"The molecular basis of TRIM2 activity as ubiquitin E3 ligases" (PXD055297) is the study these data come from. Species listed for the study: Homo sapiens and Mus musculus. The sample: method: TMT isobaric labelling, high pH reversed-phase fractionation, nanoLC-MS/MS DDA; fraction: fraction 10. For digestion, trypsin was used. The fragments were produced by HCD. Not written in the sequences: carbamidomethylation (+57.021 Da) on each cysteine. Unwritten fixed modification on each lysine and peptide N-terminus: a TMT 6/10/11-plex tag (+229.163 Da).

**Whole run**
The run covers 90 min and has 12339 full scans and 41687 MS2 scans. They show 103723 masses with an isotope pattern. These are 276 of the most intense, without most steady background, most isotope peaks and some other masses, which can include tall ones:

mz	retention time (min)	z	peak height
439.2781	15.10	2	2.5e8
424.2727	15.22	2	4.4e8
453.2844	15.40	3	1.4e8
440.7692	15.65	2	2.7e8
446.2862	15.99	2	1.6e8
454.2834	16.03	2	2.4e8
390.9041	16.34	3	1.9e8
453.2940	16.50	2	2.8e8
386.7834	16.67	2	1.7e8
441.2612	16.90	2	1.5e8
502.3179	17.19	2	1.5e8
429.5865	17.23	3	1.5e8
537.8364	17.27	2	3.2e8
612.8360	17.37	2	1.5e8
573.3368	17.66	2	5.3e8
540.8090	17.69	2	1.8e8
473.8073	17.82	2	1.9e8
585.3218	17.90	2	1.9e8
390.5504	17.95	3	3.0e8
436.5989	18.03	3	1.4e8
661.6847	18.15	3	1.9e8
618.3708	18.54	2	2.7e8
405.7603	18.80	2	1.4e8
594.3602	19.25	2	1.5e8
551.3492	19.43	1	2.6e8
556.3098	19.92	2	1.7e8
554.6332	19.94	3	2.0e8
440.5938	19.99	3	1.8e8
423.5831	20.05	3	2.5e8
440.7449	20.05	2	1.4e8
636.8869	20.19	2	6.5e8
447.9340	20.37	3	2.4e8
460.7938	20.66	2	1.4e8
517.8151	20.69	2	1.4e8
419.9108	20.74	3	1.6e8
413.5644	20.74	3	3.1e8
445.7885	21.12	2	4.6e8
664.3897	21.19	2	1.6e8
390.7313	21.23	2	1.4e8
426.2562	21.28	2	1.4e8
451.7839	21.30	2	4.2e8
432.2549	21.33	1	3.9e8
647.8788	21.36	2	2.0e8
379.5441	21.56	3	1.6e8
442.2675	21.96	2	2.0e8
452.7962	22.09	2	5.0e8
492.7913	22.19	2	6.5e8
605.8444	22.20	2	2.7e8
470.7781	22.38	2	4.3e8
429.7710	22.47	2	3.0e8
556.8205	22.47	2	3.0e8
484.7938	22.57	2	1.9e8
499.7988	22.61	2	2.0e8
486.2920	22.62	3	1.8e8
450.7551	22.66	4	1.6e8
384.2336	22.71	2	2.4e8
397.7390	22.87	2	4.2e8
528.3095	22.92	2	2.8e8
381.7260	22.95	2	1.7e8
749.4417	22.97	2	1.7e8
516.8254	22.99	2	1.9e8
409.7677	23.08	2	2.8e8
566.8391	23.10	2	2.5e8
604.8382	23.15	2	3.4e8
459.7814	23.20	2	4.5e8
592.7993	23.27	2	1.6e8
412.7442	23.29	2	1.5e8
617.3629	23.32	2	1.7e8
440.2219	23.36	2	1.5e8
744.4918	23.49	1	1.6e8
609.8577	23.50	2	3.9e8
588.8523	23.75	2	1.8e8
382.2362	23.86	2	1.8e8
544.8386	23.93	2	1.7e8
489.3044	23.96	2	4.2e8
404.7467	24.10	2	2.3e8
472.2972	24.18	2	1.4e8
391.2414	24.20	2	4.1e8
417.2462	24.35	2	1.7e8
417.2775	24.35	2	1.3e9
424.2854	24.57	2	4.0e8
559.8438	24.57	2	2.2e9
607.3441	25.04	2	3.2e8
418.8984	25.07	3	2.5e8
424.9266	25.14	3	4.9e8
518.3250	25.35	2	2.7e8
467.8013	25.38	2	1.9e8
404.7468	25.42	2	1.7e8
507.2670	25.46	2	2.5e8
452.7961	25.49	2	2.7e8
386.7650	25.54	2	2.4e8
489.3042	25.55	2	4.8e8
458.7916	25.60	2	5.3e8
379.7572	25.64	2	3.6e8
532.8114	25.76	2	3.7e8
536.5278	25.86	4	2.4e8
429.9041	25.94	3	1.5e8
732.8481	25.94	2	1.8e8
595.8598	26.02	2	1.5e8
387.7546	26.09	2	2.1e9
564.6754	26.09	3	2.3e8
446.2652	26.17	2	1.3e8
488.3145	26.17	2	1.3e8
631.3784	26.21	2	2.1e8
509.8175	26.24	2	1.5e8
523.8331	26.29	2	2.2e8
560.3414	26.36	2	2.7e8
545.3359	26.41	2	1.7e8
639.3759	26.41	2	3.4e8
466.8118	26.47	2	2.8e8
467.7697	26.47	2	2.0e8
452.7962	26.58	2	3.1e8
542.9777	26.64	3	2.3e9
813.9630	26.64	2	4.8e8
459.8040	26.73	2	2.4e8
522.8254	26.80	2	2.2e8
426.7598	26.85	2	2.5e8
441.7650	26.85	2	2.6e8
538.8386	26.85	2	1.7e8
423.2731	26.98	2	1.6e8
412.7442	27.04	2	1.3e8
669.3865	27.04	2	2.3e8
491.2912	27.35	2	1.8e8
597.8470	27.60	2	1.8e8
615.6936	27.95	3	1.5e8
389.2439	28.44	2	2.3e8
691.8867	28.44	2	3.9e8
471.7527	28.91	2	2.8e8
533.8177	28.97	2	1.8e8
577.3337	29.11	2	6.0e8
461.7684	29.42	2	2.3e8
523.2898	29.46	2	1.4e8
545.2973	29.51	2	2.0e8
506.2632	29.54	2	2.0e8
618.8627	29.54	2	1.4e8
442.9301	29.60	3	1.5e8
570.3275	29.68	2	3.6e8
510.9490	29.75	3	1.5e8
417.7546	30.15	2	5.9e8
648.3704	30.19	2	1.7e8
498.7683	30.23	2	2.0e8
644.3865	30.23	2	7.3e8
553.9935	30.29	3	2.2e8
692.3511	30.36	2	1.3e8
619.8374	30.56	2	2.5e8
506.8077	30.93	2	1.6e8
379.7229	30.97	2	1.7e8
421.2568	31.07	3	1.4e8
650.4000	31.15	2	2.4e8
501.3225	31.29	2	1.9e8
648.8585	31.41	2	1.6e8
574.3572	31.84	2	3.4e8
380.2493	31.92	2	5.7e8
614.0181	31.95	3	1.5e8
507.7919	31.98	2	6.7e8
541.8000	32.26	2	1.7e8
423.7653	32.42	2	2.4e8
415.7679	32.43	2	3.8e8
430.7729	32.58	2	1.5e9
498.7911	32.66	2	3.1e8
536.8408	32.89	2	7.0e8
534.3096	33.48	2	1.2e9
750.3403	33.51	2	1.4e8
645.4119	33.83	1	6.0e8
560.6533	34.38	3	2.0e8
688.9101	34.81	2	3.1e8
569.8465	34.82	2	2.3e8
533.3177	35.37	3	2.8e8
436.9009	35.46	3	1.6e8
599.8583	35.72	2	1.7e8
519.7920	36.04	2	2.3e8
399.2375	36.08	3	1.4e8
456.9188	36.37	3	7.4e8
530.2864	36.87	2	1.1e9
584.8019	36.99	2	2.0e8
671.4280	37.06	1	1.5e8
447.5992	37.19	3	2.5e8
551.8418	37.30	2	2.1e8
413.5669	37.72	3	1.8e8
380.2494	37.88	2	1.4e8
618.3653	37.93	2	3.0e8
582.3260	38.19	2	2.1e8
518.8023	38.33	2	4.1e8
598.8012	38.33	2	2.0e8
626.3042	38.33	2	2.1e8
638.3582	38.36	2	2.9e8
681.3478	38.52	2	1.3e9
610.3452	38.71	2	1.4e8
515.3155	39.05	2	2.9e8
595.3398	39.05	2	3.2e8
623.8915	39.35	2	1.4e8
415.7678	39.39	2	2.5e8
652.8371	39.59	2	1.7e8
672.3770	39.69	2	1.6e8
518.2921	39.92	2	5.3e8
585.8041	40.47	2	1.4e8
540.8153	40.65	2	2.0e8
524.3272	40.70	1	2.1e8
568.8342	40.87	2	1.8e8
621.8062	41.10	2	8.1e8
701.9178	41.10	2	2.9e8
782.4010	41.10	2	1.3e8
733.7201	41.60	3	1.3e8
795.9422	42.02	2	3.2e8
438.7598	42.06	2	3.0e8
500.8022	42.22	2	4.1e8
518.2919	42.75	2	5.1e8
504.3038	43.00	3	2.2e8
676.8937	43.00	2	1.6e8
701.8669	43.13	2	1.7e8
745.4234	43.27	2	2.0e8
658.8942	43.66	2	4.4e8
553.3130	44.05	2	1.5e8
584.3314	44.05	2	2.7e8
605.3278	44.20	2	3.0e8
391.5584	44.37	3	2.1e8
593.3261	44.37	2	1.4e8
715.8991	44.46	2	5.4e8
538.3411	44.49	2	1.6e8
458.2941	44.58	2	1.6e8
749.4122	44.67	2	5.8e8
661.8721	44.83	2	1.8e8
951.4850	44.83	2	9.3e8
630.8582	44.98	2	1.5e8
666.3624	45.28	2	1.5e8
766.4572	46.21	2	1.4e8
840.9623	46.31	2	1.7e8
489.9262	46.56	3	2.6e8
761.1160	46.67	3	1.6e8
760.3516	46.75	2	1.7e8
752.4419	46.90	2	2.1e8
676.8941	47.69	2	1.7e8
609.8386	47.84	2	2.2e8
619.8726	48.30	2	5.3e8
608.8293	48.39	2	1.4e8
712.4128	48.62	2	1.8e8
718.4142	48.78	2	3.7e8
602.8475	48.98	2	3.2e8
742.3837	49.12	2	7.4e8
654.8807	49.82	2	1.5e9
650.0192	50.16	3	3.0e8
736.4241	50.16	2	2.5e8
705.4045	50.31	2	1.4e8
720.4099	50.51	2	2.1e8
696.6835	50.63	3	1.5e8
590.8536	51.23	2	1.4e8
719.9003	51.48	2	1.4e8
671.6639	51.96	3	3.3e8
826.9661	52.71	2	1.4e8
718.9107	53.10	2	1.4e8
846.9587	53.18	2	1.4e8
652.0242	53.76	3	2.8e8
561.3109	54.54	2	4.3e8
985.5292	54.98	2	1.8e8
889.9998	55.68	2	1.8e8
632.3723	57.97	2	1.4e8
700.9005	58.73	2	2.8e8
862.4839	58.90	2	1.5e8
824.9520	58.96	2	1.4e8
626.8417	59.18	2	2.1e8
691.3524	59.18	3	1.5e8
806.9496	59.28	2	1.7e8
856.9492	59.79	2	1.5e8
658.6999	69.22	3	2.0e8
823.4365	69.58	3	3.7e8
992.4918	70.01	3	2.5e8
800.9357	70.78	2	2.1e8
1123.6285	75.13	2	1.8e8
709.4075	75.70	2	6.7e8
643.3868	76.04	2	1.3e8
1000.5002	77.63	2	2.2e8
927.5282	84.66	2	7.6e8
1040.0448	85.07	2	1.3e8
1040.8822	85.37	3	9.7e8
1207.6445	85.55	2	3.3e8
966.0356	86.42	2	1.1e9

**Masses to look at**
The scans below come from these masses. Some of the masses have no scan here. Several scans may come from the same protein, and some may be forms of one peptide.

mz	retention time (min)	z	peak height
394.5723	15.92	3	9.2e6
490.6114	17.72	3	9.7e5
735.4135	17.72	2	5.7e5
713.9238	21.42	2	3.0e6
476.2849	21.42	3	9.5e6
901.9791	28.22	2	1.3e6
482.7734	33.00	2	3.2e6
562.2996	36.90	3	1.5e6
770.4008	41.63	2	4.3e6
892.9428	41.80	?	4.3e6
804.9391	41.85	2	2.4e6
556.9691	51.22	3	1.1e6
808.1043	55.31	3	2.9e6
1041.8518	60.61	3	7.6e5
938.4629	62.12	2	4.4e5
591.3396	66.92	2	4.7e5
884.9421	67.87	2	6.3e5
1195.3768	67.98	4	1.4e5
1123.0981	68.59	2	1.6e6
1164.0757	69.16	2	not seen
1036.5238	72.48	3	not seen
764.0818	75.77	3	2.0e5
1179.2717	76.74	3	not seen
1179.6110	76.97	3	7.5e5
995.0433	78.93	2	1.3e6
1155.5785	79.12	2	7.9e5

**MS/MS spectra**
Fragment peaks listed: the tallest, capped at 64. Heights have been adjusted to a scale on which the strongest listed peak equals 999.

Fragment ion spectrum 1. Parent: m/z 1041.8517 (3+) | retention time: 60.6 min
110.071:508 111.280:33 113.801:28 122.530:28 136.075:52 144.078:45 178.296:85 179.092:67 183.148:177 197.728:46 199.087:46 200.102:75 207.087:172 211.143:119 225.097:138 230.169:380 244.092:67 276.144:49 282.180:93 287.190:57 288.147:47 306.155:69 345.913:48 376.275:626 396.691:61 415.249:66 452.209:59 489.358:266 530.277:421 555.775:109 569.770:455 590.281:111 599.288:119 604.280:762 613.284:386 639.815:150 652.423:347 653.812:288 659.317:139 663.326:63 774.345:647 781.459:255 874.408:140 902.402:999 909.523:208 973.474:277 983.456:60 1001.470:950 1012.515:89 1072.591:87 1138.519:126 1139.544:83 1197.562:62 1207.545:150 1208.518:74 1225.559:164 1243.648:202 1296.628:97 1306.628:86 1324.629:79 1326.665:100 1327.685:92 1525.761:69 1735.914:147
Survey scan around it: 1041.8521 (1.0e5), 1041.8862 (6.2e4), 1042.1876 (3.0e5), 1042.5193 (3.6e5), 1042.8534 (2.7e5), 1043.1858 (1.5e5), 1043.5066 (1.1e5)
Sequence: GQDEDQVHSVPIAQM(ox)GNYQEYLK
Posterior probability: 0.99
From: Integrator complex subunit 6 (Ints6, Q6PCM2)
Peak labels: [(110.071, "imm. H"), (136.075, "imm. Y"), (183.148, "internal PI-CO"), (200.102, "internal AQ"), (207.087, "internal HS-H2O"), (211.143, "internal PI"), (225.097, "internal HS"), (230.169, "tag ion"), (244.092, "internal QD"), (282.180, "internal PIA"), (287.190, "b1"), (376.275, "y1"), (415.249, "b2"), (489.358, "y2"), (530.277, "b3"), (569.770, "b8^2"), (604.280, "b9-H2O^2"), (613.284, "b9^2"), (652.423, "y3"), (653.812, "b10-H2O^2"), (659.317, "b4"), (774.345, "b5"), (781.459, "y4"), (874.408, "a6"), (902.402, "b6"), (909.523, "y5"), (973.474, "a7"), (983.456, "b7-H2O"), (1001.470, "b7"), (1072.591, "y6"), (1138.519, "b8"), (1197.562, "a9"), (1207.545, "b9-H2O"), (1225.559, "b9"), (1243.648, "y8"), (1296.628, "a10"), (1306.628, "b10-H2O"), (1324.629, "b10"), (1735.914, "y13-CH4SO")]

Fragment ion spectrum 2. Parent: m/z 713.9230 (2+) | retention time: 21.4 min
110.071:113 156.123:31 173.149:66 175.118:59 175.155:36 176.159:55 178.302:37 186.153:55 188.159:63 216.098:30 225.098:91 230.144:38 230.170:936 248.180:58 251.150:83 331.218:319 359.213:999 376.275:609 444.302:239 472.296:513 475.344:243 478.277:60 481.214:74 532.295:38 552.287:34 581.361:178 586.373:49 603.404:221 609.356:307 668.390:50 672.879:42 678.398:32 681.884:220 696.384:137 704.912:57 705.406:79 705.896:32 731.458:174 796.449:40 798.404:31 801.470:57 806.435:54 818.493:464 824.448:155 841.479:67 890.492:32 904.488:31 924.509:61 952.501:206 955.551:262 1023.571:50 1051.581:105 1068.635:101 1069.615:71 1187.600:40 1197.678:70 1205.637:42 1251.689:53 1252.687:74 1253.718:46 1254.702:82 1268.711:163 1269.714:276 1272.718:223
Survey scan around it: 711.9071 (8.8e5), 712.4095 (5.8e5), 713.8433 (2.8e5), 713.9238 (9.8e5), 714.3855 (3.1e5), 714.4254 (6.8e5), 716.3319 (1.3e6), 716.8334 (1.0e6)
Sequence: EIHSQQVK
Posterior probability: 0.99
From: Syntaxin-18 (Stx18, Q8VDS8)
Peak labels: [(110.071, "imm. H"), (216.098, "internal SQ"), (225.098, "internal HS"), (230.170, "tag ion"), (251.150, "internal IH"), (331.218, "a1"), (359.213, "b1"), (376.275, "y1"), (444.302, "a2"), (472.296, "b2"), (475.344, "y2"), (478.277, "y6^2"), (481.214, "internal HSQQ"), (581.361, "a3"), (586.373, "y3-NH3"), (603.404, "y3"), (609.356, "b3"), (668.390, "a4"), (696.384, "b4"), (704.912, "p-H2O^2"), (705.406, "p-NH3^2"), (731.458, "y4"), (796.449, "a5"), (801.470, "y5-NH3"), (806.435, "b5-H2O"), (818.493, "y5"), (824.448, "b5"), (924.509, "a6"), (952.501, "b6"), (955.551, "y6"), (1023.571, "a7"), (1051.581, "b7"), (1068.635, "y7")]

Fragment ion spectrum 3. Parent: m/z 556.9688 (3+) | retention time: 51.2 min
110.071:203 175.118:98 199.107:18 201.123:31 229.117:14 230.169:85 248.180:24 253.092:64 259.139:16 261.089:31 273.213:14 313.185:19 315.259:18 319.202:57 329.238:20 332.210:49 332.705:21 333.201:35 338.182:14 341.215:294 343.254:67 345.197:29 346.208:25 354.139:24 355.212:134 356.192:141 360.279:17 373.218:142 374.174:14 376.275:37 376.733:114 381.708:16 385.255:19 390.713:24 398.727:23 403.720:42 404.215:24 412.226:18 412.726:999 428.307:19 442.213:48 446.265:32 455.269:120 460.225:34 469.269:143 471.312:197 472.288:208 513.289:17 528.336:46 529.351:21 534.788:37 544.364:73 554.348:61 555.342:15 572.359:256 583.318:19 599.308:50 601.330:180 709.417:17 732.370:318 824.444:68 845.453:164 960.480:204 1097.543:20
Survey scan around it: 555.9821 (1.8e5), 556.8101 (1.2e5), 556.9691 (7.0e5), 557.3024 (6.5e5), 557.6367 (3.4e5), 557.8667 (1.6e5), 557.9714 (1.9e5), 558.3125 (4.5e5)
Sequence: LQTHDIMEVPTR
Posterior probability: 0.99
From: WASH complex subunit 5 (Washc5, Q8C2E7)
Peak labels: [(110.071, "imm. H"), (175.118, "y1"), (199.107, "internal PT"), (201.123, "internal DI-CO"), (229.117, "internal DI"), (230.169, "tag ion"), (253.092, "internal HD"), (259.139, "y2-NH3"), (261.089, "internal ME"), (315.259, "a1"), (343.254, "b1"), (346.208, "b4-H2O^2"), (354.139, "internal THD"), (355.212, "b4^2"), (356.192, "y3-NH3"), (373.218, "y3"), (374.174, "internal IME"), (403.720, "b5-H2O^2"), (404.215, "b5-NH3^2"), (412.726, "b5^2"), (469.269, "b6^2"), (471.312, "b2"), (472.288, "y4"), (534.788, "b7^2"), (544.364, "a3"), (554.348, "b3-H2O"), (572.359, "b3"), (583.318, "y5-H2O"), (599.308, "b8^2"), (601.330, "y5"), (709.417, "b4"), (732.370, "y6"), (824.444, "b5"), (845.453, "y7"), (960.480, "y8"), (1097.543, "y9")]

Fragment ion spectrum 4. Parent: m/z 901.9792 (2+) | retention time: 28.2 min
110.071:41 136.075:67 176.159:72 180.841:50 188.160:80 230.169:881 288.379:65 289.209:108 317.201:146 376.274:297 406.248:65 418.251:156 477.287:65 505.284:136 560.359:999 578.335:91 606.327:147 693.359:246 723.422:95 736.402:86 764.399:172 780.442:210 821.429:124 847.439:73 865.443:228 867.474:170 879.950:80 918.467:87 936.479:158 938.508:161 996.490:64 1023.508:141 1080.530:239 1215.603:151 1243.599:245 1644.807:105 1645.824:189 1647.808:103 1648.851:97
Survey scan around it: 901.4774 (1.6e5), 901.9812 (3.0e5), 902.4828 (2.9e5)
Sequence: STSTSATASGYPSK
Posterior probability: 0.99
From: Transcription factor Gibbin (Ahdc1, Q6PAL7)
Peak labels: [(136.075, "imm. Y"), (230.169, "tag ion"), (289.209, "a1"), (317.201, "b1"), (376.274, "y1"), (418.251, "b2"), (477.287, "a3"), (505.284, "b3"), (560.359, "y3"), (578.335, "a4"), (606.327, "b4"), (693.359, "b5"), (723.422, "y4"), (736.402, "a6"), (764.399, "b6"), (780.442, "y5"), (847.439, "b7-H2O"), (865.443, "b7"), (867.474, "y6"), (918.467, "b8-H2O"), (936.479, "b8"), (938.508, "y7"), (1023.508, "b9"), (1080.530, "b10"), (1215.603, "a11"), (1243.599, "b11")]

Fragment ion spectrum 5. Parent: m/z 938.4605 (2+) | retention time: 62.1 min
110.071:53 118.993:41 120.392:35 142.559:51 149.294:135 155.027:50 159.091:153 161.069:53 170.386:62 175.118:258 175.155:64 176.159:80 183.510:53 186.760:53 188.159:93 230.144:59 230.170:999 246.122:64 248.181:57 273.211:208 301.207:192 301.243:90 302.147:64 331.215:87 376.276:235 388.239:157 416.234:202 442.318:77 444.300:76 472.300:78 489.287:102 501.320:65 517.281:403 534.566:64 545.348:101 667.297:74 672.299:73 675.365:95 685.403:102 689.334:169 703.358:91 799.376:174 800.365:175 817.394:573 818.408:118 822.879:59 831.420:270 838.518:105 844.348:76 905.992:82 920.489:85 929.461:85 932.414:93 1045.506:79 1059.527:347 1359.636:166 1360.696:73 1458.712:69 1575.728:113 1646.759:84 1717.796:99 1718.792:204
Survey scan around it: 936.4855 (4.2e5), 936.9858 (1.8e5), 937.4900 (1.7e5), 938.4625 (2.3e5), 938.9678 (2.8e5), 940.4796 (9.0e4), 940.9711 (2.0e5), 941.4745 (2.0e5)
Sequence: ASEWQLDQPSWSGR
Posterior probability: 0.99
From: Adaptin ear-binding coat-associated protein 2 (Necap2, Q9D1J1)
Peak labels: [(159.091, "imm. W"), (175.118, "y1"), (230.170, "tag ion"), (273.211, "a1"), (301.207, "b1"), (302.147, "y3-NH3"), (388.239, "b2"), (489.287, "a3"), (517.281, "b3"), (675.365, "a4"), (689.334, "y6"), (703.358, "b4"), (799.376, "y7-H2O"), (800.365, "y7-NH3"), (817.394, "y7"), (831.420, "b5"), (929.461, "p-H2O^2"), (932.414, "y8"), (1045.506, "y9"), (1059.527, "b7"), (1359.636, "y11"), (1575.728, "y13")]

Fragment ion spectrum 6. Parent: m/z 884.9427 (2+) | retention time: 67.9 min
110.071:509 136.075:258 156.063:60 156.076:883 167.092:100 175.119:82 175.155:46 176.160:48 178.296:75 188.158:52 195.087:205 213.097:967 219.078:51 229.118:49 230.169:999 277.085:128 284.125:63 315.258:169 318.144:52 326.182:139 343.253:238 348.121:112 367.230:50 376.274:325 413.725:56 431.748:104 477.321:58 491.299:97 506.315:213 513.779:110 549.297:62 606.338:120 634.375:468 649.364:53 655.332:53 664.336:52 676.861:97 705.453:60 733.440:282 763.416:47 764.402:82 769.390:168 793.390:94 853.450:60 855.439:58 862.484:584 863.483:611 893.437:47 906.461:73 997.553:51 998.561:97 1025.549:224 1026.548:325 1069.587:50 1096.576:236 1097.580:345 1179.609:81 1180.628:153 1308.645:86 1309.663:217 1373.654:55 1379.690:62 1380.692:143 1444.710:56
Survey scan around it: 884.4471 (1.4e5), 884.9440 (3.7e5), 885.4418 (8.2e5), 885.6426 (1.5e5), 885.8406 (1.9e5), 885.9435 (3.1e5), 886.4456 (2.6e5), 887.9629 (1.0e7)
Sequence: LYQVEYAM(ox)EAIGH
Posterior probability: 0.99
From: Proteasome subunit alpha type-4 (Psma4, Q9R1P0)
Peak labels: [(110.071, "imm. H"), (136.075, "imm. Y"), (156.076, "y1"), (195.087, "y2-H2O"), (213.097, "y2"), (219.078, "internal AM(ox)"), (229.118, "internal VE"), (230.169, "tag ion"), (277.085, "internal M(ox)E"), (315.258, "a1"), (326.182, "y3"), (343.253, "b1"), (348.121, "internal AM(ox)E"), (506.315, "b2"), (634.375, "b3"), (733.440, "b4"), (862.484, "b5"), (863.483, "b5 13C"), (997.553, "a6"), (1025.549, "b6"), (1096.576, "b7"), (1379.690, "b10-CH4SO")]

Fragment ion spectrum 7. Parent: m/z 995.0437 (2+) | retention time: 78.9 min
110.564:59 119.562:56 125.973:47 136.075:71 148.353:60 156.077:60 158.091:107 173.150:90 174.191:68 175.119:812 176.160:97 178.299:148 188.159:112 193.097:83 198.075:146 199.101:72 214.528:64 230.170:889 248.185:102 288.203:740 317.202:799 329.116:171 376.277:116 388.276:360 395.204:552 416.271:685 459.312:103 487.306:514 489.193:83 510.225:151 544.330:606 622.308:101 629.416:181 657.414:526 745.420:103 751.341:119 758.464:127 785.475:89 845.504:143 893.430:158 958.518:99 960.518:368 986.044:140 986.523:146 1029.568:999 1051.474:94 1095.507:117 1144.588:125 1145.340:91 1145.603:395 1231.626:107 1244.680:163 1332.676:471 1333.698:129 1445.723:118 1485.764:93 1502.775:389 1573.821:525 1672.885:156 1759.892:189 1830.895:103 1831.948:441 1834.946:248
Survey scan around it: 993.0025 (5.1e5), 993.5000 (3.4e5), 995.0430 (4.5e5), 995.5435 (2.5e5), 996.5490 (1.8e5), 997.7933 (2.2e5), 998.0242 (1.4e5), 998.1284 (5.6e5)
Sequence: SVAGITSDANVLTNELR
Posterior probability: 0.99
From: Proteasome subunit alpha type-4 (Psma4, Q9R1P0)
Peak labels: [(158.091, "y1-NH3"), (175.119, "y1"), (230.170, "tag ion"), (288.203, "y2"), (317.202, "b1"), (388.276, "a2"), (416.271, "b2"), (459.312, "a3"), (487.306, "b3"), (544.330, "b4"), (629.416, "a5"), (657.414, "b5"), (745.420, "y6"), (758.464, "b6"), (960.518, "b8"), (986.044, "p-H2O^2"), (986.523, "p-NH3^2"), (1029.568, "y9"), (1144.588, "y10"), (1145.603, "b10"), (1231.626, "y11"), (1244.680, "b11"), (1332.676, "y12"), (1485.764, "y14-NH3"), (1502.775, "y14"), (1573.821, "y15"), (1672.885, "y16")]

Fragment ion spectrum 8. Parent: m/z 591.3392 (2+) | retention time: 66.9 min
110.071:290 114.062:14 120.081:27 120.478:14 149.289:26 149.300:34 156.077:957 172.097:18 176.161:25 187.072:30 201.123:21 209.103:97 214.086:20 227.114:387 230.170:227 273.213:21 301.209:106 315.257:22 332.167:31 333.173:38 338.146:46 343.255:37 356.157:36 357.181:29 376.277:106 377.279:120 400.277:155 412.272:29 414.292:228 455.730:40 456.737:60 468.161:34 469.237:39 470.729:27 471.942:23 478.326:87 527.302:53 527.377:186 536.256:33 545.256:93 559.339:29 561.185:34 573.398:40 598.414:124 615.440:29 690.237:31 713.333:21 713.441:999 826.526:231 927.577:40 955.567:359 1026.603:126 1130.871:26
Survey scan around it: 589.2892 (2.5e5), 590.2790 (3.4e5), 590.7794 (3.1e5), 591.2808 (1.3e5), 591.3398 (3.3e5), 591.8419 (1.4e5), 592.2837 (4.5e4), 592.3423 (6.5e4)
Sequence: ALLADIEAH
Posterior probability: 0.99
From: WASH complex subunit 5 (Washc5, Q8C2E7)
Peak labels: [(110.071, "imm. H"), (156.077, "y1"), (187.072, "internal AD"), (209.103, "y2-H2O"), (227.114, "y2"), (230.170, "tag ion"), (273.213, "a1"), (301.209, "b1"), (338.146, "y3-H2O"), (356.157, "y3"), (414.292, "b2"), (469.237, "y4"), (527.377, "b3"), (598.414, "b4"), (713.441, "b5"), (826.526, "b6"), (927.577, "a7"), (955.567, "b7"), (1026.603, "b8")]

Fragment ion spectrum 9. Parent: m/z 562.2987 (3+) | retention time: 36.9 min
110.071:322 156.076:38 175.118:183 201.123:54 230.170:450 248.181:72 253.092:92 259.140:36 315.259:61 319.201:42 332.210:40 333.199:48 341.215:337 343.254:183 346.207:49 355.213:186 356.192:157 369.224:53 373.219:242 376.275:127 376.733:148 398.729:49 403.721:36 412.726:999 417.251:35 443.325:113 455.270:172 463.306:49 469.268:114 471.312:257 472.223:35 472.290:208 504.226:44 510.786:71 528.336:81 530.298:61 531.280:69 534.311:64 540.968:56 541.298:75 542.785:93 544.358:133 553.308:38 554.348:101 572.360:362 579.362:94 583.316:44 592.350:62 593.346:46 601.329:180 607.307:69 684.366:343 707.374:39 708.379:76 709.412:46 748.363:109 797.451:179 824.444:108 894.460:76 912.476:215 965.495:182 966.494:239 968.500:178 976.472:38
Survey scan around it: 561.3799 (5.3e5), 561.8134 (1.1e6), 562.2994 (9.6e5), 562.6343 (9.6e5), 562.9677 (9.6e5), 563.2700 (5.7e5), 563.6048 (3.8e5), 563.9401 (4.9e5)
Compared with scan 3, this peptide measures about 15.99 Da heavier. The peaks in common include that scan's b4^2, b5, b5^2, b6^2, y1, y3, y4 and y5. Shifted by that mass, divided by the ion's charge: scan 3's b7^2 to 542.785, b8^2 to 607.307, y6 to 748.363, y8 to 976.472.
Sequence: LQTHDIM(ox)EVPTR
Posterior probability: 0.99
From: WASH complex subunit 5 (Washc5, Q8C2E7)
Peak labels: [(110.071, "imm. H"), (175.118, "y1"), (230.170, "tag ion"), (253.092, "internal HD"), (259.140, "y2-NH3"), (315.259, "a1"), (343.254, "b1"), (346.207, "b4-H2O^2"), (355.213, "b4^2"), (356.192, "y3-NH3"), (373.219, "y3"), (403.721, "b5-H2O^2"), (412.726, "b5^2"), (469.268, "b6^2"), (471.312, "b2"), (472.290, "y4"), (540.968, "p-CH4SO^3"), (541.298, "p-CH4SO^3 13C"), (542.785, "b7^2"), (554.348, "b3-H2O"), (572.360, "b3"), (583.316, "y5-H2O"), (601.329, "y5"), (607.307, "b8^2"), (684.366, "y6-CH4SO"), (709.412, "b4"), (748.363, "y6"), (797.451, "y7-CH4SO"), (824.444, "b5"), (912.476, "y8-CH4SO"), (976.472, "y8")]

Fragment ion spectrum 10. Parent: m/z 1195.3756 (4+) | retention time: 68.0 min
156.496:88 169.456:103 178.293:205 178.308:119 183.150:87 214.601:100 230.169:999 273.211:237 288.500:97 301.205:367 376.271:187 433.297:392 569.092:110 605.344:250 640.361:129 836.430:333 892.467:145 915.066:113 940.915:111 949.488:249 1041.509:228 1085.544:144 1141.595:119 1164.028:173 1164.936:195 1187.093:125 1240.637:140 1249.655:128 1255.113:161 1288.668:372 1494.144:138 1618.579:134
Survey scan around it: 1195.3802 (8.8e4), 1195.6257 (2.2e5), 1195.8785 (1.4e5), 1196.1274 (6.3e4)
Sequence: APQNASQDSEGKPAAEELPEKPLAESQPELGTWGDGK
Posterior probability: 0.90
From: Syntaxin-18 (Stx18, Q8VDS8)
Peak labels: [(230.169, "tag ion"), (273.211, "a1"), (301.205, "b1"), (376.271, "y1"), (433.297, "y2"), (605.344, "y4"), (640.361, "b4"), (836.430, "b12^2"), (892.467, "y6"), (949.488, "y7"), (1041.509, "b8"), (1141.595, "b18^2"), (1240.637, "y19-NH3^2"), (1288.668, "y10")]

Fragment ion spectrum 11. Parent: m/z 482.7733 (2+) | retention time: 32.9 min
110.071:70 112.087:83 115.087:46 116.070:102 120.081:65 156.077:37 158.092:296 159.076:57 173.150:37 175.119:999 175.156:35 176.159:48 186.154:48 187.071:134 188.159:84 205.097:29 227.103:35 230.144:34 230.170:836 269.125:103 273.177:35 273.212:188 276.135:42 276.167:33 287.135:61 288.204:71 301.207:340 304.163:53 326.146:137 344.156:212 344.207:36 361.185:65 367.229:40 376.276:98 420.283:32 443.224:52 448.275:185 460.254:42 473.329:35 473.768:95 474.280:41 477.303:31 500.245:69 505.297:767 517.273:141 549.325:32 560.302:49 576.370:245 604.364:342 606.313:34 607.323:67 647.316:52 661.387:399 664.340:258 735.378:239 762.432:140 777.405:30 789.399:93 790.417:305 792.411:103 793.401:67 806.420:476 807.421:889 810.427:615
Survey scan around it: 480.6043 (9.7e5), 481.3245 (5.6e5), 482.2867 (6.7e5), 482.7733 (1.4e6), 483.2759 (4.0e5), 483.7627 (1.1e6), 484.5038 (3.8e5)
Sequence: AFGVGER
Posterior probability: 0.99
From: Transcription factor Gibbin (Ahdc1, Q6PAL7)
Peak labels: [(112.087, "imm. R-NH3"), (120.081, "imm. F"), (158.092, "y1-NH3"), (159.076, "internal GE-CO"), (175.119, "y1"), (187.071, "internal GE"), (205.097, "internal FG"), (230.170, "tag ion"), (273.212, "a1"), (287.135, "y2-NH3"), (301.207, "b1"), (304.163, "y2"), (344.156, "y3-NH3"), (361.185, "y3"), (420.283, "a2"), (443.224, "y4-NH3"), (448.275, "b2"), (460.254, "y4"), (473.768, "p-H2O^2"), (477.303, "a3"), (500.245, "y5-NH3"), (505.297, "b3"), (517.273, "y5"), (576.370, "a4"), (604.364, "b4"), (647.316, "y6-NH3"), (661.387, "b5"), (664.340, "y6")]

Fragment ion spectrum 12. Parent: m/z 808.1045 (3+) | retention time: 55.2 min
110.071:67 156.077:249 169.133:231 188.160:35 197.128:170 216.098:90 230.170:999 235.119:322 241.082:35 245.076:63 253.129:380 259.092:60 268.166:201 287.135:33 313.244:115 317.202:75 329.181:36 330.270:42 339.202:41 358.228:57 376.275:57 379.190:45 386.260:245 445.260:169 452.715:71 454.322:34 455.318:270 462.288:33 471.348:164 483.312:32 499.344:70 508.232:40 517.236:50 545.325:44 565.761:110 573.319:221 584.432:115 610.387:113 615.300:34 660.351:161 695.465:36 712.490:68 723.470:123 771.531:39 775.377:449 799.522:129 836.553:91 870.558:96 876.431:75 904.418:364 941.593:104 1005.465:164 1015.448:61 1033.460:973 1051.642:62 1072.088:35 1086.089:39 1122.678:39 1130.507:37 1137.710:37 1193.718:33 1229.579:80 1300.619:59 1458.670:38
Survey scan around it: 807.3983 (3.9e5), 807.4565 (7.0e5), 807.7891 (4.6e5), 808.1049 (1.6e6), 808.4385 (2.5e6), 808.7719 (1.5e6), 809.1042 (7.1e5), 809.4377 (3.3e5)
Sequence: SQQSDEEPVAASQLLKPH
Posterior probability: 0.99
From: E3 ubiquitin-protein ligase UBR4 (Ubr4, A2AN08)
Peak labels: [(110.071, "imm. H"), (156.077, "y1"), (169.133, "internal PV-CO"), (197.128, "internal PV"), (216.098, "internal QS"), (230.170, "tag ion"), (235.119, "y2-H2O"), (241.082, "internal EE-H2O"), (245.076, "internal DE"), (253.129, "y2"), (259.092, "internal EE"), (268.166, "internal PVA"), (287.135, "internal ASQ"), (317.202, "b1"), (329.181, "internal SQL"), (339.202, "internal PVAA"), (445.260, "b2"), (455.318, "internal KP"), (471.348, "internal LK"), (545.325, "a3"), (573.319, "b3"), (584.432, "internal LLK"), (610.387, "y3"), (660.351, "b4"), (712.490, "internal QLLK"), (723.470, "y4"), (775.377, "b5"), (836.553, "y5"), (904.418, "b6"), (1005.465, "a7"), (1015.448, "b7-H2O"), (1033.460, "b7"), (1051.642, "y7"), (1122.678, "y8"), (1130.507, "b8"), (1193.718, "y9"), (1229.579, "b9"), (1300.619, "b10")]

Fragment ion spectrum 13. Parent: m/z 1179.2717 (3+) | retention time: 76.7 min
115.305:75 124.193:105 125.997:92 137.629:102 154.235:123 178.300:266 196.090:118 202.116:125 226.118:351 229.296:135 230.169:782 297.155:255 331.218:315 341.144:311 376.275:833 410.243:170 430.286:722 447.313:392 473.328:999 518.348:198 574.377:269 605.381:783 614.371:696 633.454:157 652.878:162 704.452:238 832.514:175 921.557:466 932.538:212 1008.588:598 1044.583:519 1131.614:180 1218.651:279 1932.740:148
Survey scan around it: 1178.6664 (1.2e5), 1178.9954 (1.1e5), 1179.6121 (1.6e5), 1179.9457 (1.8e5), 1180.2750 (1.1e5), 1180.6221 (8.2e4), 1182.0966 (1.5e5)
Sequence: TVPSPPISPQALVEGENDEQSSPDQVSAAK
Posterior probability: 0.90
From: E3 ubiquitin-protein ligase UBR4 (Ubr4, A2AN08)
Peak labels: [(226.118, "internal PQ"), (230.169, "tag ion"), (297.155, "internal PQA"), (331.218, "b1"), (341.144, "internal PDQ"), (376.275, "y1"), (430.286, "b2"), (447.313, "y2"), (518.348, "y3"), (605.381, "y4"), (614.371, "b4"), (704.452, "y5"), (832.514, "y6"), (921.557, "b7"), (1008.588, "b8"), (1044.583, "y8"), (1131.614, "y9"), (1218.651, "y10")]

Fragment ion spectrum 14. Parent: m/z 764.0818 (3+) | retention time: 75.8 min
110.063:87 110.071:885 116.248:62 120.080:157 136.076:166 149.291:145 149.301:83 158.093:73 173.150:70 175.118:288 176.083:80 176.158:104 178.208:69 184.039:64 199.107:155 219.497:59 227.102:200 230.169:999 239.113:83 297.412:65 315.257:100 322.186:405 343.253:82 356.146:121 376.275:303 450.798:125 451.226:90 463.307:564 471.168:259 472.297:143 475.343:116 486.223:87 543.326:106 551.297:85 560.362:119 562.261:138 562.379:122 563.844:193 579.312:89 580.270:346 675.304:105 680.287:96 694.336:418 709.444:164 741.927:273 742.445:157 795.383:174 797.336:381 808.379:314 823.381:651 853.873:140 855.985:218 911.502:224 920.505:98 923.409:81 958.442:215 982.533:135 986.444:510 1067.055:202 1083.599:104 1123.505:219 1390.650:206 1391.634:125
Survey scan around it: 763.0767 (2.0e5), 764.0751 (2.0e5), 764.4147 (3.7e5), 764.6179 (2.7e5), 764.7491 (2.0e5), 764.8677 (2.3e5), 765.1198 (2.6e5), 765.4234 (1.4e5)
Sequence: LEAKPELQDLDEEFR
Posterior probability: 0.99
From: WASH complex subunit 5 (Washc5, Q8C2E7)
Peak labels: [(120.080, "imm. F"), (158.093, "y1-NH3"), (175.118, "y1"), (230.169, "tag ion"), (315.257, "a1"), (322.186, "y2"), (343.253, "b1"), (450.798, "b4^2"), (451.226, "y3"), (472.297, "b2"), (543.326, "b3"), (562.261, "y4-H2O"), (563.844, "b6^2"), (580.270, "y4"), (741.927, "b9^2"), (808.379, "y6"), (855.985, "b11^2"), (911.502, "b12-H2O^2"), (920.505, "b12^2"), (923.409, "y7"), (1390.650, "y11")]

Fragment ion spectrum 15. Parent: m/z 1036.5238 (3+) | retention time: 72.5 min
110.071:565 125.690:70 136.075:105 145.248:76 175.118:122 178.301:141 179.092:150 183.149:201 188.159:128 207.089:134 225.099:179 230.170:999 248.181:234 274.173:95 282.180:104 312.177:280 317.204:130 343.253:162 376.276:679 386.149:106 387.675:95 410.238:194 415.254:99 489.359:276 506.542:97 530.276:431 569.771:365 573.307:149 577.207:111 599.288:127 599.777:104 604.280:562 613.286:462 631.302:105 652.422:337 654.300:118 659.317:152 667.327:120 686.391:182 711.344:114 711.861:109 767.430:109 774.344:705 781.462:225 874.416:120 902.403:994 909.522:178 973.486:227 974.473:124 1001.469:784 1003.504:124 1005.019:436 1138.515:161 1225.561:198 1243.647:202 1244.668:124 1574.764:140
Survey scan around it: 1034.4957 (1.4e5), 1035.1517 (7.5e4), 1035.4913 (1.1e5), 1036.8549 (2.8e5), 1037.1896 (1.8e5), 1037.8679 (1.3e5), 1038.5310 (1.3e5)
Against scan 1, the neutral mass is about 15.98 Da lighter. Recurring here: scan 1's b9, b9^2, y1, y2, y3, y4, y5 and y8.
Sequence: GQDEDQVHSVPIAQMGNYQEYLK
Posterior probability: 0.99
From: Integrator complex subunit 6 (Ints6, Q6PCM2)
Peak labels: [(110.071, "imm. H"), (136.075, "imm. Y"), (207.089, "internal HS-H2O"), (225.099, "internal HS"), (230.170, "tag ion"), (282.180, "internal PIA"), (376.276, "y1"), (410.238, "internal PIAQ"), (415.254, "b2"), (489.359, "y2"), (530.276, "b3"), (569.771, "b8^2"), (604.280, "b9-H2O^2"), (613.286, "b9^2"), (652.422, "y3"), (654.300, "b10-NH3^2"), (659.317, "b4"), (711.344, "b11^2"), (774.344, "b5"), (781.462, "y4"), (902.403, "b6"), (909.522, "y5"), (1001.469, "b7"), (1225.561, "b9"), (1243.647, "y8")]

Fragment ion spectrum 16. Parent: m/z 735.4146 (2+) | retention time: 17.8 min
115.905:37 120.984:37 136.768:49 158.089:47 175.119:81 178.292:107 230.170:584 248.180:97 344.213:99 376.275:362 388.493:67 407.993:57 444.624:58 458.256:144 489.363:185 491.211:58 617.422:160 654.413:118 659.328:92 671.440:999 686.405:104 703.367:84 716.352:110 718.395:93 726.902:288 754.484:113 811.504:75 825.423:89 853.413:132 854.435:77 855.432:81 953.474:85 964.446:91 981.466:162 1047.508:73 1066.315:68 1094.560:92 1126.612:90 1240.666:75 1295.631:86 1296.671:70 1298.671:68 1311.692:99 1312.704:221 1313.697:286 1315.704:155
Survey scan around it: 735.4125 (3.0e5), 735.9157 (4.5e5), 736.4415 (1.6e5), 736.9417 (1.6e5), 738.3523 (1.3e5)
Sequence: NNSNGHQLK
Posterior probability: 0.99
From: E3 ubiquitin-protein ligase UBR4 (Ubr4, A2AN08)
Peak labels: [(230.170, "tag ion"), (344.213, "b1"), (376.275, "y1"), (458.256, "b2"), (489.363, "y2"), (617.422, "y3"), (659.328, "b4"), (716.352, "b5"), (726.902, "p-NH3^2"), (754.484, "y4"), (811.504, "y5"), (853.413, "b6"), (953.474, "a7"), (964.446, "b7-NH3"), (981.466, "b7"), (1094.560, "b8"), (1126.612, "y8")]

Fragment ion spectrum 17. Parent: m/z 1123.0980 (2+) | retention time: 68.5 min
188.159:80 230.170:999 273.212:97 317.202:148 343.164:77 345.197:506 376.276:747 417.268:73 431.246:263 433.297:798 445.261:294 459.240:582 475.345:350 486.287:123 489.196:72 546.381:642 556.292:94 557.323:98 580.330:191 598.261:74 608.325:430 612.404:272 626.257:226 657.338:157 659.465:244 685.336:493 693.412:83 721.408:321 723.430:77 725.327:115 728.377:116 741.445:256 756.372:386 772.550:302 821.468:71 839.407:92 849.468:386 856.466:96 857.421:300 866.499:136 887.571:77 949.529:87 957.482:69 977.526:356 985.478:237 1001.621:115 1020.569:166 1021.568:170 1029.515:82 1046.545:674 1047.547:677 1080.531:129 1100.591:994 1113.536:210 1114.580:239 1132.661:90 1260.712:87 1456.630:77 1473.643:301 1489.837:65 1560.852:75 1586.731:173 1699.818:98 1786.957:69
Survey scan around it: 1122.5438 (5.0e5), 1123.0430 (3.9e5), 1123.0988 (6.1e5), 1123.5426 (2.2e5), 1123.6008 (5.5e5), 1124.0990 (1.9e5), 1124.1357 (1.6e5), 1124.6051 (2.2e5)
Sequence: DNPEATQQMNDLIIGK
Posterior probability: 0.99
From: E3 ubiquitin-protein ligase UBR4 (Ubr4, A2AN08)
Peak labels: [(230.170, "tag ion"), (317.202, "a1"), (343.164, "internal NDL"), (345.197, "b1"), (376.276, "y1"), (431.246, "a2"), (433.297, "y2"), (459.240, "b2"), (546.381, "y3"), (556.292, "b3"), (657.338, "a4"), (659.465, "y4"), (685.336, "b4"), (728.377, "a5"), (756.372, "b5"), (772.550, "y5"), (839.407, "b6-H2O"), (857.421, "b6"), (887.571, "y6"), (957.482, "a7"), (985.478, "b7"), (1001.621, "y7"), (1113.536, "b8"), (1114.580, "p-NH3^2"), (1132.661, "y8"), (1260.712, "y9"), (1456.630, "b11-NH3"), (1473.643, "b11"), (1489.837, "y11"), (1560.852, "y12"), (1586.731, "b12"), (1699.818, "b13"), (1786.957, "y14")]

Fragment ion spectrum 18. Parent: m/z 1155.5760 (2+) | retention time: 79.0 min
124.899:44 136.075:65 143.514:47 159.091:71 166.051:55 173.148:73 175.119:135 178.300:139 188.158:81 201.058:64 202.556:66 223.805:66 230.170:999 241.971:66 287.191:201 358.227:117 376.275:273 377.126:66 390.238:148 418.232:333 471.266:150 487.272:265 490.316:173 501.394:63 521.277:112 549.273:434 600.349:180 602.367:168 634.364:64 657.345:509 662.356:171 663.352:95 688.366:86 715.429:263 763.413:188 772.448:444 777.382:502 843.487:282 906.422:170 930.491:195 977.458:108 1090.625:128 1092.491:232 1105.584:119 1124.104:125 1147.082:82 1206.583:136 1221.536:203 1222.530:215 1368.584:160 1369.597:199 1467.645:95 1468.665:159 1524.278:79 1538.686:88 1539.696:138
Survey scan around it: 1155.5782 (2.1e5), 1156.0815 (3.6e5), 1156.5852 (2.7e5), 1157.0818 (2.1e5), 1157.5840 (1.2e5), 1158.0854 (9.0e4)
Sequence: GMMIDEADEFVAGPQNK
Posterior probability: 0.99
From: Integrator complex subunit 6 (Ints6, Q6PCM2) (or a close relative)
Peak labels: [(230.170, "tag ion"), (287.191, "b1"), (376.275, "y1"), (390.238, "a2"), (418.232, "b2"), (490.316, "y2"), (521.277, "a3"), (549.273, "b3"), (634.364, "a4"), (662.356, "b4"), (715.429, "y4"), (772.448, "y5"), (777.382, "b5"), (843.487, "y6"), (906.422, "b6"), (977.458, "b7"), (1092.491, "b8"), (1221.536, "b9"), (1222.530, "b9 13C"), (1368.584, "b10"), (1369.597, "b10 13C"), (1538.686, "b12"), (1539.696, "b12 13C")]
Likely also present: QELYVQDYASIDWPAQR (2+, m/z 1156.08): y1 175.119, y4 471.266, b2 487.272, b3 600.349, y5 657.345, b4 763.413, y10 1206.583

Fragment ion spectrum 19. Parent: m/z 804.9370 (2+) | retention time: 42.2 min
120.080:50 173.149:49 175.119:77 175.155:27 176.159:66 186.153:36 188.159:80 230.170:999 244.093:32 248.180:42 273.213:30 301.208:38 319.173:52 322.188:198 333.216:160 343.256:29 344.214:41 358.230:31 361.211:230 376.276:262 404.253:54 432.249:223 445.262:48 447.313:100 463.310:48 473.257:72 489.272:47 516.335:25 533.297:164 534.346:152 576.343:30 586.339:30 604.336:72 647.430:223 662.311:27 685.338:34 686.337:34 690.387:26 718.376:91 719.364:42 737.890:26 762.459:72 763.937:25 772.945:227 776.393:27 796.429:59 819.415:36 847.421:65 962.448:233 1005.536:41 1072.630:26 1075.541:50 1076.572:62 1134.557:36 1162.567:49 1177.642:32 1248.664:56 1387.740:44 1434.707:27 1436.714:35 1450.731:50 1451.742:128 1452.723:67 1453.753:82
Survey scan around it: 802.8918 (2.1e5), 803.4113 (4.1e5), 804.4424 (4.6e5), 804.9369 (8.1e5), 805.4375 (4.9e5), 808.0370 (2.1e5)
Sequence: MATANEDLSAK
Posterior probability: 0.99
From: E3 ubiquitin-protein ligase UBR4 (Ubr4, A2AN08)
Peak labels: [(230.170, "tag ion"), (244.093, "internal NE"), (333.216, "a1"), (361.211, "b1"), (376.276, "y1"), (404.253, "a2"), (432.249, "b2"), (447.313, "y2"), (516.335, "y3-H2O"), (533.297, "b3"), (534.346, "y3"), (604.336, "b4"), (647.430, "y4"), (718.376, "b5"), (762.459, "y5"), (796.429, "p-NH3^2"), (847.421, "b6"), (962.448, "b7"), (1005.536, "y7"), (1075.541, "b8"), (1076.572, "y8"), (1162.567, "b9"), (1248.664, "y10")]

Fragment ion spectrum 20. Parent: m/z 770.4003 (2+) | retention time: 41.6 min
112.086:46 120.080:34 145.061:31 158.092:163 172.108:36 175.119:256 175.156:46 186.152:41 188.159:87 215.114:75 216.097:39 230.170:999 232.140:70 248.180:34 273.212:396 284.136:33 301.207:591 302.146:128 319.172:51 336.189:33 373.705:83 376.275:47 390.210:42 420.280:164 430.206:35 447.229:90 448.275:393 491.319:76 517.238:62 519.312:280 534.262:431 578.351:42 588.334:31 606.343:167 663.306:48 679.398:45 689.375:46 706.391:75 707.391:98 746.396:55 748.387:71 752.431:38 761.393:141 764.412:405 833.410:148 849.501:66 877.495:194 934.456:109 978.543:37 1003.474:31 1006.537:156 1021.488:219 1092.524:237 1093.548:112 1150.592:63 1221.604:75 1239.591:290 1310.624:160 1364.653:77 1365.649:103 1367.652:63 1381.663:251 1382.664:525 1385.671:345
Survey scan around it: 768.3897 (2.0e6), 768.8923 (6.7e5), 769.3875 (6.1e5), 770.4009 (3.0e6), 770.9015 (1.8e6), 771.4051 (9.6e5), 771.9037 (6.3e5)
Sequence: AFASTGLESGASGR
Posterior probability: 0.99
From: Transcription factor Gibbin (Ahdc1, Q6PAL7)
Peak labels: [(112.086, "imm. R-NH3"), (120.080, "imm. F"), (145.061, "internal SG"), (158.092, "y1-NH3"), (175.119, "y1"), (215.114, "y2-NH3"), (216.097, "internal SGA"), (230.170, "tag ion"), (232.140, "y2"), (273.212, "a1"), (301.207, "b1"), (302.146, "y3-NH3"), (319.172, "y3"), (390.210, "y4"), (420.280, "a2"), (430.206, "y5-NH3"), (447.229, "y5"), (448.275, "b2"), (491.319, "a3"), (517.238, "y6-NH3"), (519.312, "b3"), (534.262, "y6"), (578.351, "a4"), (588.334, "b4-H2O"), (606.343, "b4"), (663.306, "y7"), (679.398, "a5"), (689.375, "b5-H2O"), (707.391, "b5"), (746.396, "b6-H2O"), (761.393, "p-H2O^2"), (764.412, "b6"), (833.410, "y9"), (849.501, "a7"), (877.495, "b7"), (934.456, "y10"), (978.543, "a8"), (1003.474, "y11-H2O"), (1006.537, "b8"), (1021.488, "y11"), (1092.524, "y12"), (1150.592, "b10"), (1239.591, "y13")]

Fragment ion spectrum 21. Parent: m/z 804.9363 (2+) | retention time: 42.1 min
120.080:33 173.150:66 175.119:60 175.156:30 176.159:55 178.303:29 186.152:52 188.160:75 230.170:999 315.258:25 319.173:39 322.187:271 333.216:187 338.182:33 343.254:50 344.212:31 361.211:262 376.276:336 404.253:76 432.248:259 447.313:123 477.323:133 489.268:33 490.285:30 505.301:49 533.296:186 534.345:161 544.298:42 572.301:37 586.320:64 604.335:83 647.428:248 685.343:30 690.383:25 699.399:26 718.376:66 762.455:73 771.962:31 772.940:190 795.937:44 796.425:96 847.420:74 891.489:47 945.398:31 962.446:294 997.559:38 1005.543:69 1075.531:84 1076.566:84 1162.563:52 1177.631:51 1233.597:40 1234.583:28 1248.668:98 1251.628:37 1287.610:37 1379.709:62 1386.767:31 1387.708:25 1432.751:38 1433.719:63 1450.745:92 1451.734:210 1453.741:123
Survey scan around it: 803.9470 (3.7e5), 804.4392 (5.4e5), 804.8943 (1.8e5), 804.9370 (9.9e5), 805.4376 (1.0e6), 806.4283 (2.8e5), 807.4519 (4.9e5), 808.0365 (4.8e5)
The same precursor as scan 19 and at about the same time. Shared peaks include scan 19's b9, y1, y2, y3, y4, y5, y7 and y10.
Sequence: MATANEDLSAK
Posterior probability: 0.99
From: E3 ubiquitin-protein ligase UBR4 (Ubr4, A2AN08)
Peak labels: [(230.170, "tag ion"), (333.216, "a1"), (361.211, "b1"), (376.276, "y1"), (404.253, "a2"), (432.248, "b2"), (447.313, "y2"), (505.301, "a3"), (533.296, "b3"), (534.345, "y3"), (586.320, "b4-H2O"), (604.335, "b4"), (647.428, "y4"), (690.383, "a5"), (718.376, "b5"), (762.455, "y5"), (795.937, "p-H2O^2"), (796.425, "p-NH3^2"), (847.420, "b6"), (962.446, "b7"), (1005.543, "y7"), (1075.531, "b8"), (1162.563, "b9"), (1177.631, "y9"), (1233.597, "b10"), (1248.668, "y10")]

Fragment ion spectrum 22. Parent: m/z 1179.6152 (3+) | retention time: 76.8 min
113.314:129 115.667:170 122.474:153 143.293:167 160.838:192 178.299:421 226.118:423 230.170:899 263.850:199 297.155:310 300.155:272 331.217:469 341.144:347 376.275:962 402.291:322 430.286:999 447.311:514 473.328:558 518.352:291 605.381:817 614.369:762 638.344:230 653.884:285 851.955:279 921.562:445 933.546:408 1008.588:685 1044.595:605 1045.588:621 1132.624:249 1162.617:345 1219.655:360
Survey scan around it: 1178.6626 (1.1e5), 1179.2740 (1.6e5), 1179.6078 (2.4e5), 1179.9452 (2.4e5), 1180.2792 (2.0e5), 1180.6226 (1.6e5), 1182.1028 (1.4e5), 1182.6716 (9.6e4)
Sequence: TVPSPPISPQALVEGENDEQSSPDQVSAAK isolated at M+1
Posterior probability: 0.85
From: E3 ubiquitin-protein ligase UBR4 (Ubr4, A2AN08)
Peak labels: [(226.118, "internal PQ"), (230.170, "tag ion"), (297.155, "internal PQA"), (331.217, "b1"), (341.144, "internal PDQ"), (376.275, "y1"), (402.291, "a2"), (430.286, "b2"), (447.311, "y2"), (518.352, "y3"), (605.381, "y4"), (614.369, "b4"), (921.562, "b7"), (1008.588, "b8"), (1044.595, "y8")]

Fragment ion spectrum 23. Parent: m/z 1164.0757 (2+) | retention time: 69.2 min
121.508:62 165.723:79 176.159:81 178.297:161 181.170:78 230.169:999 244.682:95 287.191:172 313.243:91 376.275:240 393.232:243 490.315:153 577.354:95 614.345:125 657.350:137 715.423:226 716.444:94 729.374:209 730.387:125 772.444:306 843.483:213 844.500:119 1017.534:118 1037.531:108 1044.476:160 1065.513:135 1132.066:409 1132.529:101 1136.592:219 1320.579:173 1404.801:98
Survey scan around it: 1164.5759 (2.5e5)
Sequence: GMM(ox)IDEADEFVAGPQNK isolated at M+1
Posterior probability: 0.50
Runners-up: GM(ox)MIDEADEFVAGPQNK isolated at M+1 (confidence 0.40)
From: Integrator complex subunit 6 (Ints6, Q6PCM2) (or a close relative)
Peak labels, assuming the first: [(230.169, "tag ion"), (287.191, "b1"), (376.275, "y1"), (490.315, "y2"), (614.345, "b4-CH4SO"), (715.423, "y4"), (729.374, "b5-CH4SO"), (772.444, "y5"), (843.483, "y6"), (1044.476, "b8-CH4SO")]

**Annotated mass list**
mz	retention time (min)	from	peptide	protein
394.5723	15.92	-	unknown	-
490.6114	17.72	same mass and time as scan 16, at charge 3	NNSNGHQLK	Ubr4
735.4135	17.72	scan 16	NNSNGHQLK	Ubr4
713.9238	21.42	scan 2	EIHSQQVK	Stx18
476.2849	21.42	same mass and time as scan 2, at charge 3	EIHSQQVK	Stx18
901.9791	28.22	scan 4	STSTSATASGYPSK	Ahdc1
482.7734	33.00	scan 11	AFGVGER	Ahdc1
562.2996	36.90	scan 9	LQTHDIM(ox)EVPTR	Washc5
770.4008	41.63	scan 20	AFASTGLESGASGR	Ahdc1
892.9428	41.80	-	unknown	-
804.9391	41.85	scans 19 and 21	MATANEDLSAK	Ubr4
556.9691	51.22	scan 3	LQTHDIMEVPTR	Washc5
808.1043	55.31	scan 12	SQQSDEEPVAASQLLKPH	Ubr4
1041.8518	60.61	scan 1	GQDEDQVHSVPIAQM(ox)GNYQEYLK	Ints6
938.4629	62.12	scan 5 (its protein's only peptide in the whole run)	ASEWQLDQPSWSGR	Necap2 (rests on one peptide)
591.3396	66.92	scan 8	ALLADIEAH	Washc5
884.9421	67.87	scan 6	LYQVEYAM(ox)EAIGH	Psma4
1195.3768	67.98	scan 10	APQNASQDSEGKPAAEELPEKPLAESQPELGTWGDGK	Stx18
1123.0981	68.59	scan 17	DNPEATQQMNDLIIGK	Ubr4
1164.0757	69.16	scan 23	GMM(ox)IDEADEFVAGPQNK isolated at M+1 (site uncertain)	Ints6 (or a close relative)
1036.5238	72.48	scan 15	GQDEDQVHSVPIAQMGNYQEYLK	Ints6
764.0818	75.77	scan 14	LEAKPELQDLDEEFR	Washc5
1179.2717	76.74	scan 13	TVPSPPISPQALVEGENDEQSSPDQVSAAK	Ubr4
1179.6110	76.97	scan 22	TVPSPPISPQALVEGENDEQSSPDQVSAAK isolated at M+1	Ubr4
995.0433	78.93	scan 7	SVAGITSDANVLTNELR	Psma4
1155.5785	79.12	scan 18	GMMIDEADEFVAGPQNK	Ints6 (or a close relative)

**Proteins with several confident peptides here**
- Scans 1, 15, 18 and 23: 2 peptides of Integrator complex subunit 6 (Ints6, Q6PCM2). These scans cover residues 572-594 and 624-640 of its 883 residues. 1 of the peptides could also come from a close relative.
- Scans 2 and 10: 2 peptides of Syntaxin-18 (Stx18, Q8VDS8). These scans cover residues 121-128 and 185-221 of its 334 residues.
- Scans 3, 8, 9 and 14: 3 peptides of WASH complex subunit 5 (Washc5, Q8C2E7). These scans cover residues 71-85, 644-655 and 986-994 of its 1159 residues.
- Scans 4, 11 and 20: 3 peptides of Transcription factor Gibbin (Ahdc1, Q6PAL7). These scans cover residues 797-810, 1243-1256 and 1325-1331 of its 1594 residues.
- Scans 6 and 7: 2 peptides of Proteasome subunit alpha type-4 (Psma4, Q9R1P0). These scans cover residues 18-30 and 75-91 of its 261 residues.
- Scans 12, 13, 16, 17, 19, 21 and 22: 5 peptides of E3 ubiquitin-protein ligase UBR4 (Ubr4, A2AN08). These scans cover residues 205-234, 1411-1421, 3108-3125, 3932-3947 and 4668-4676 of its 5180 residues.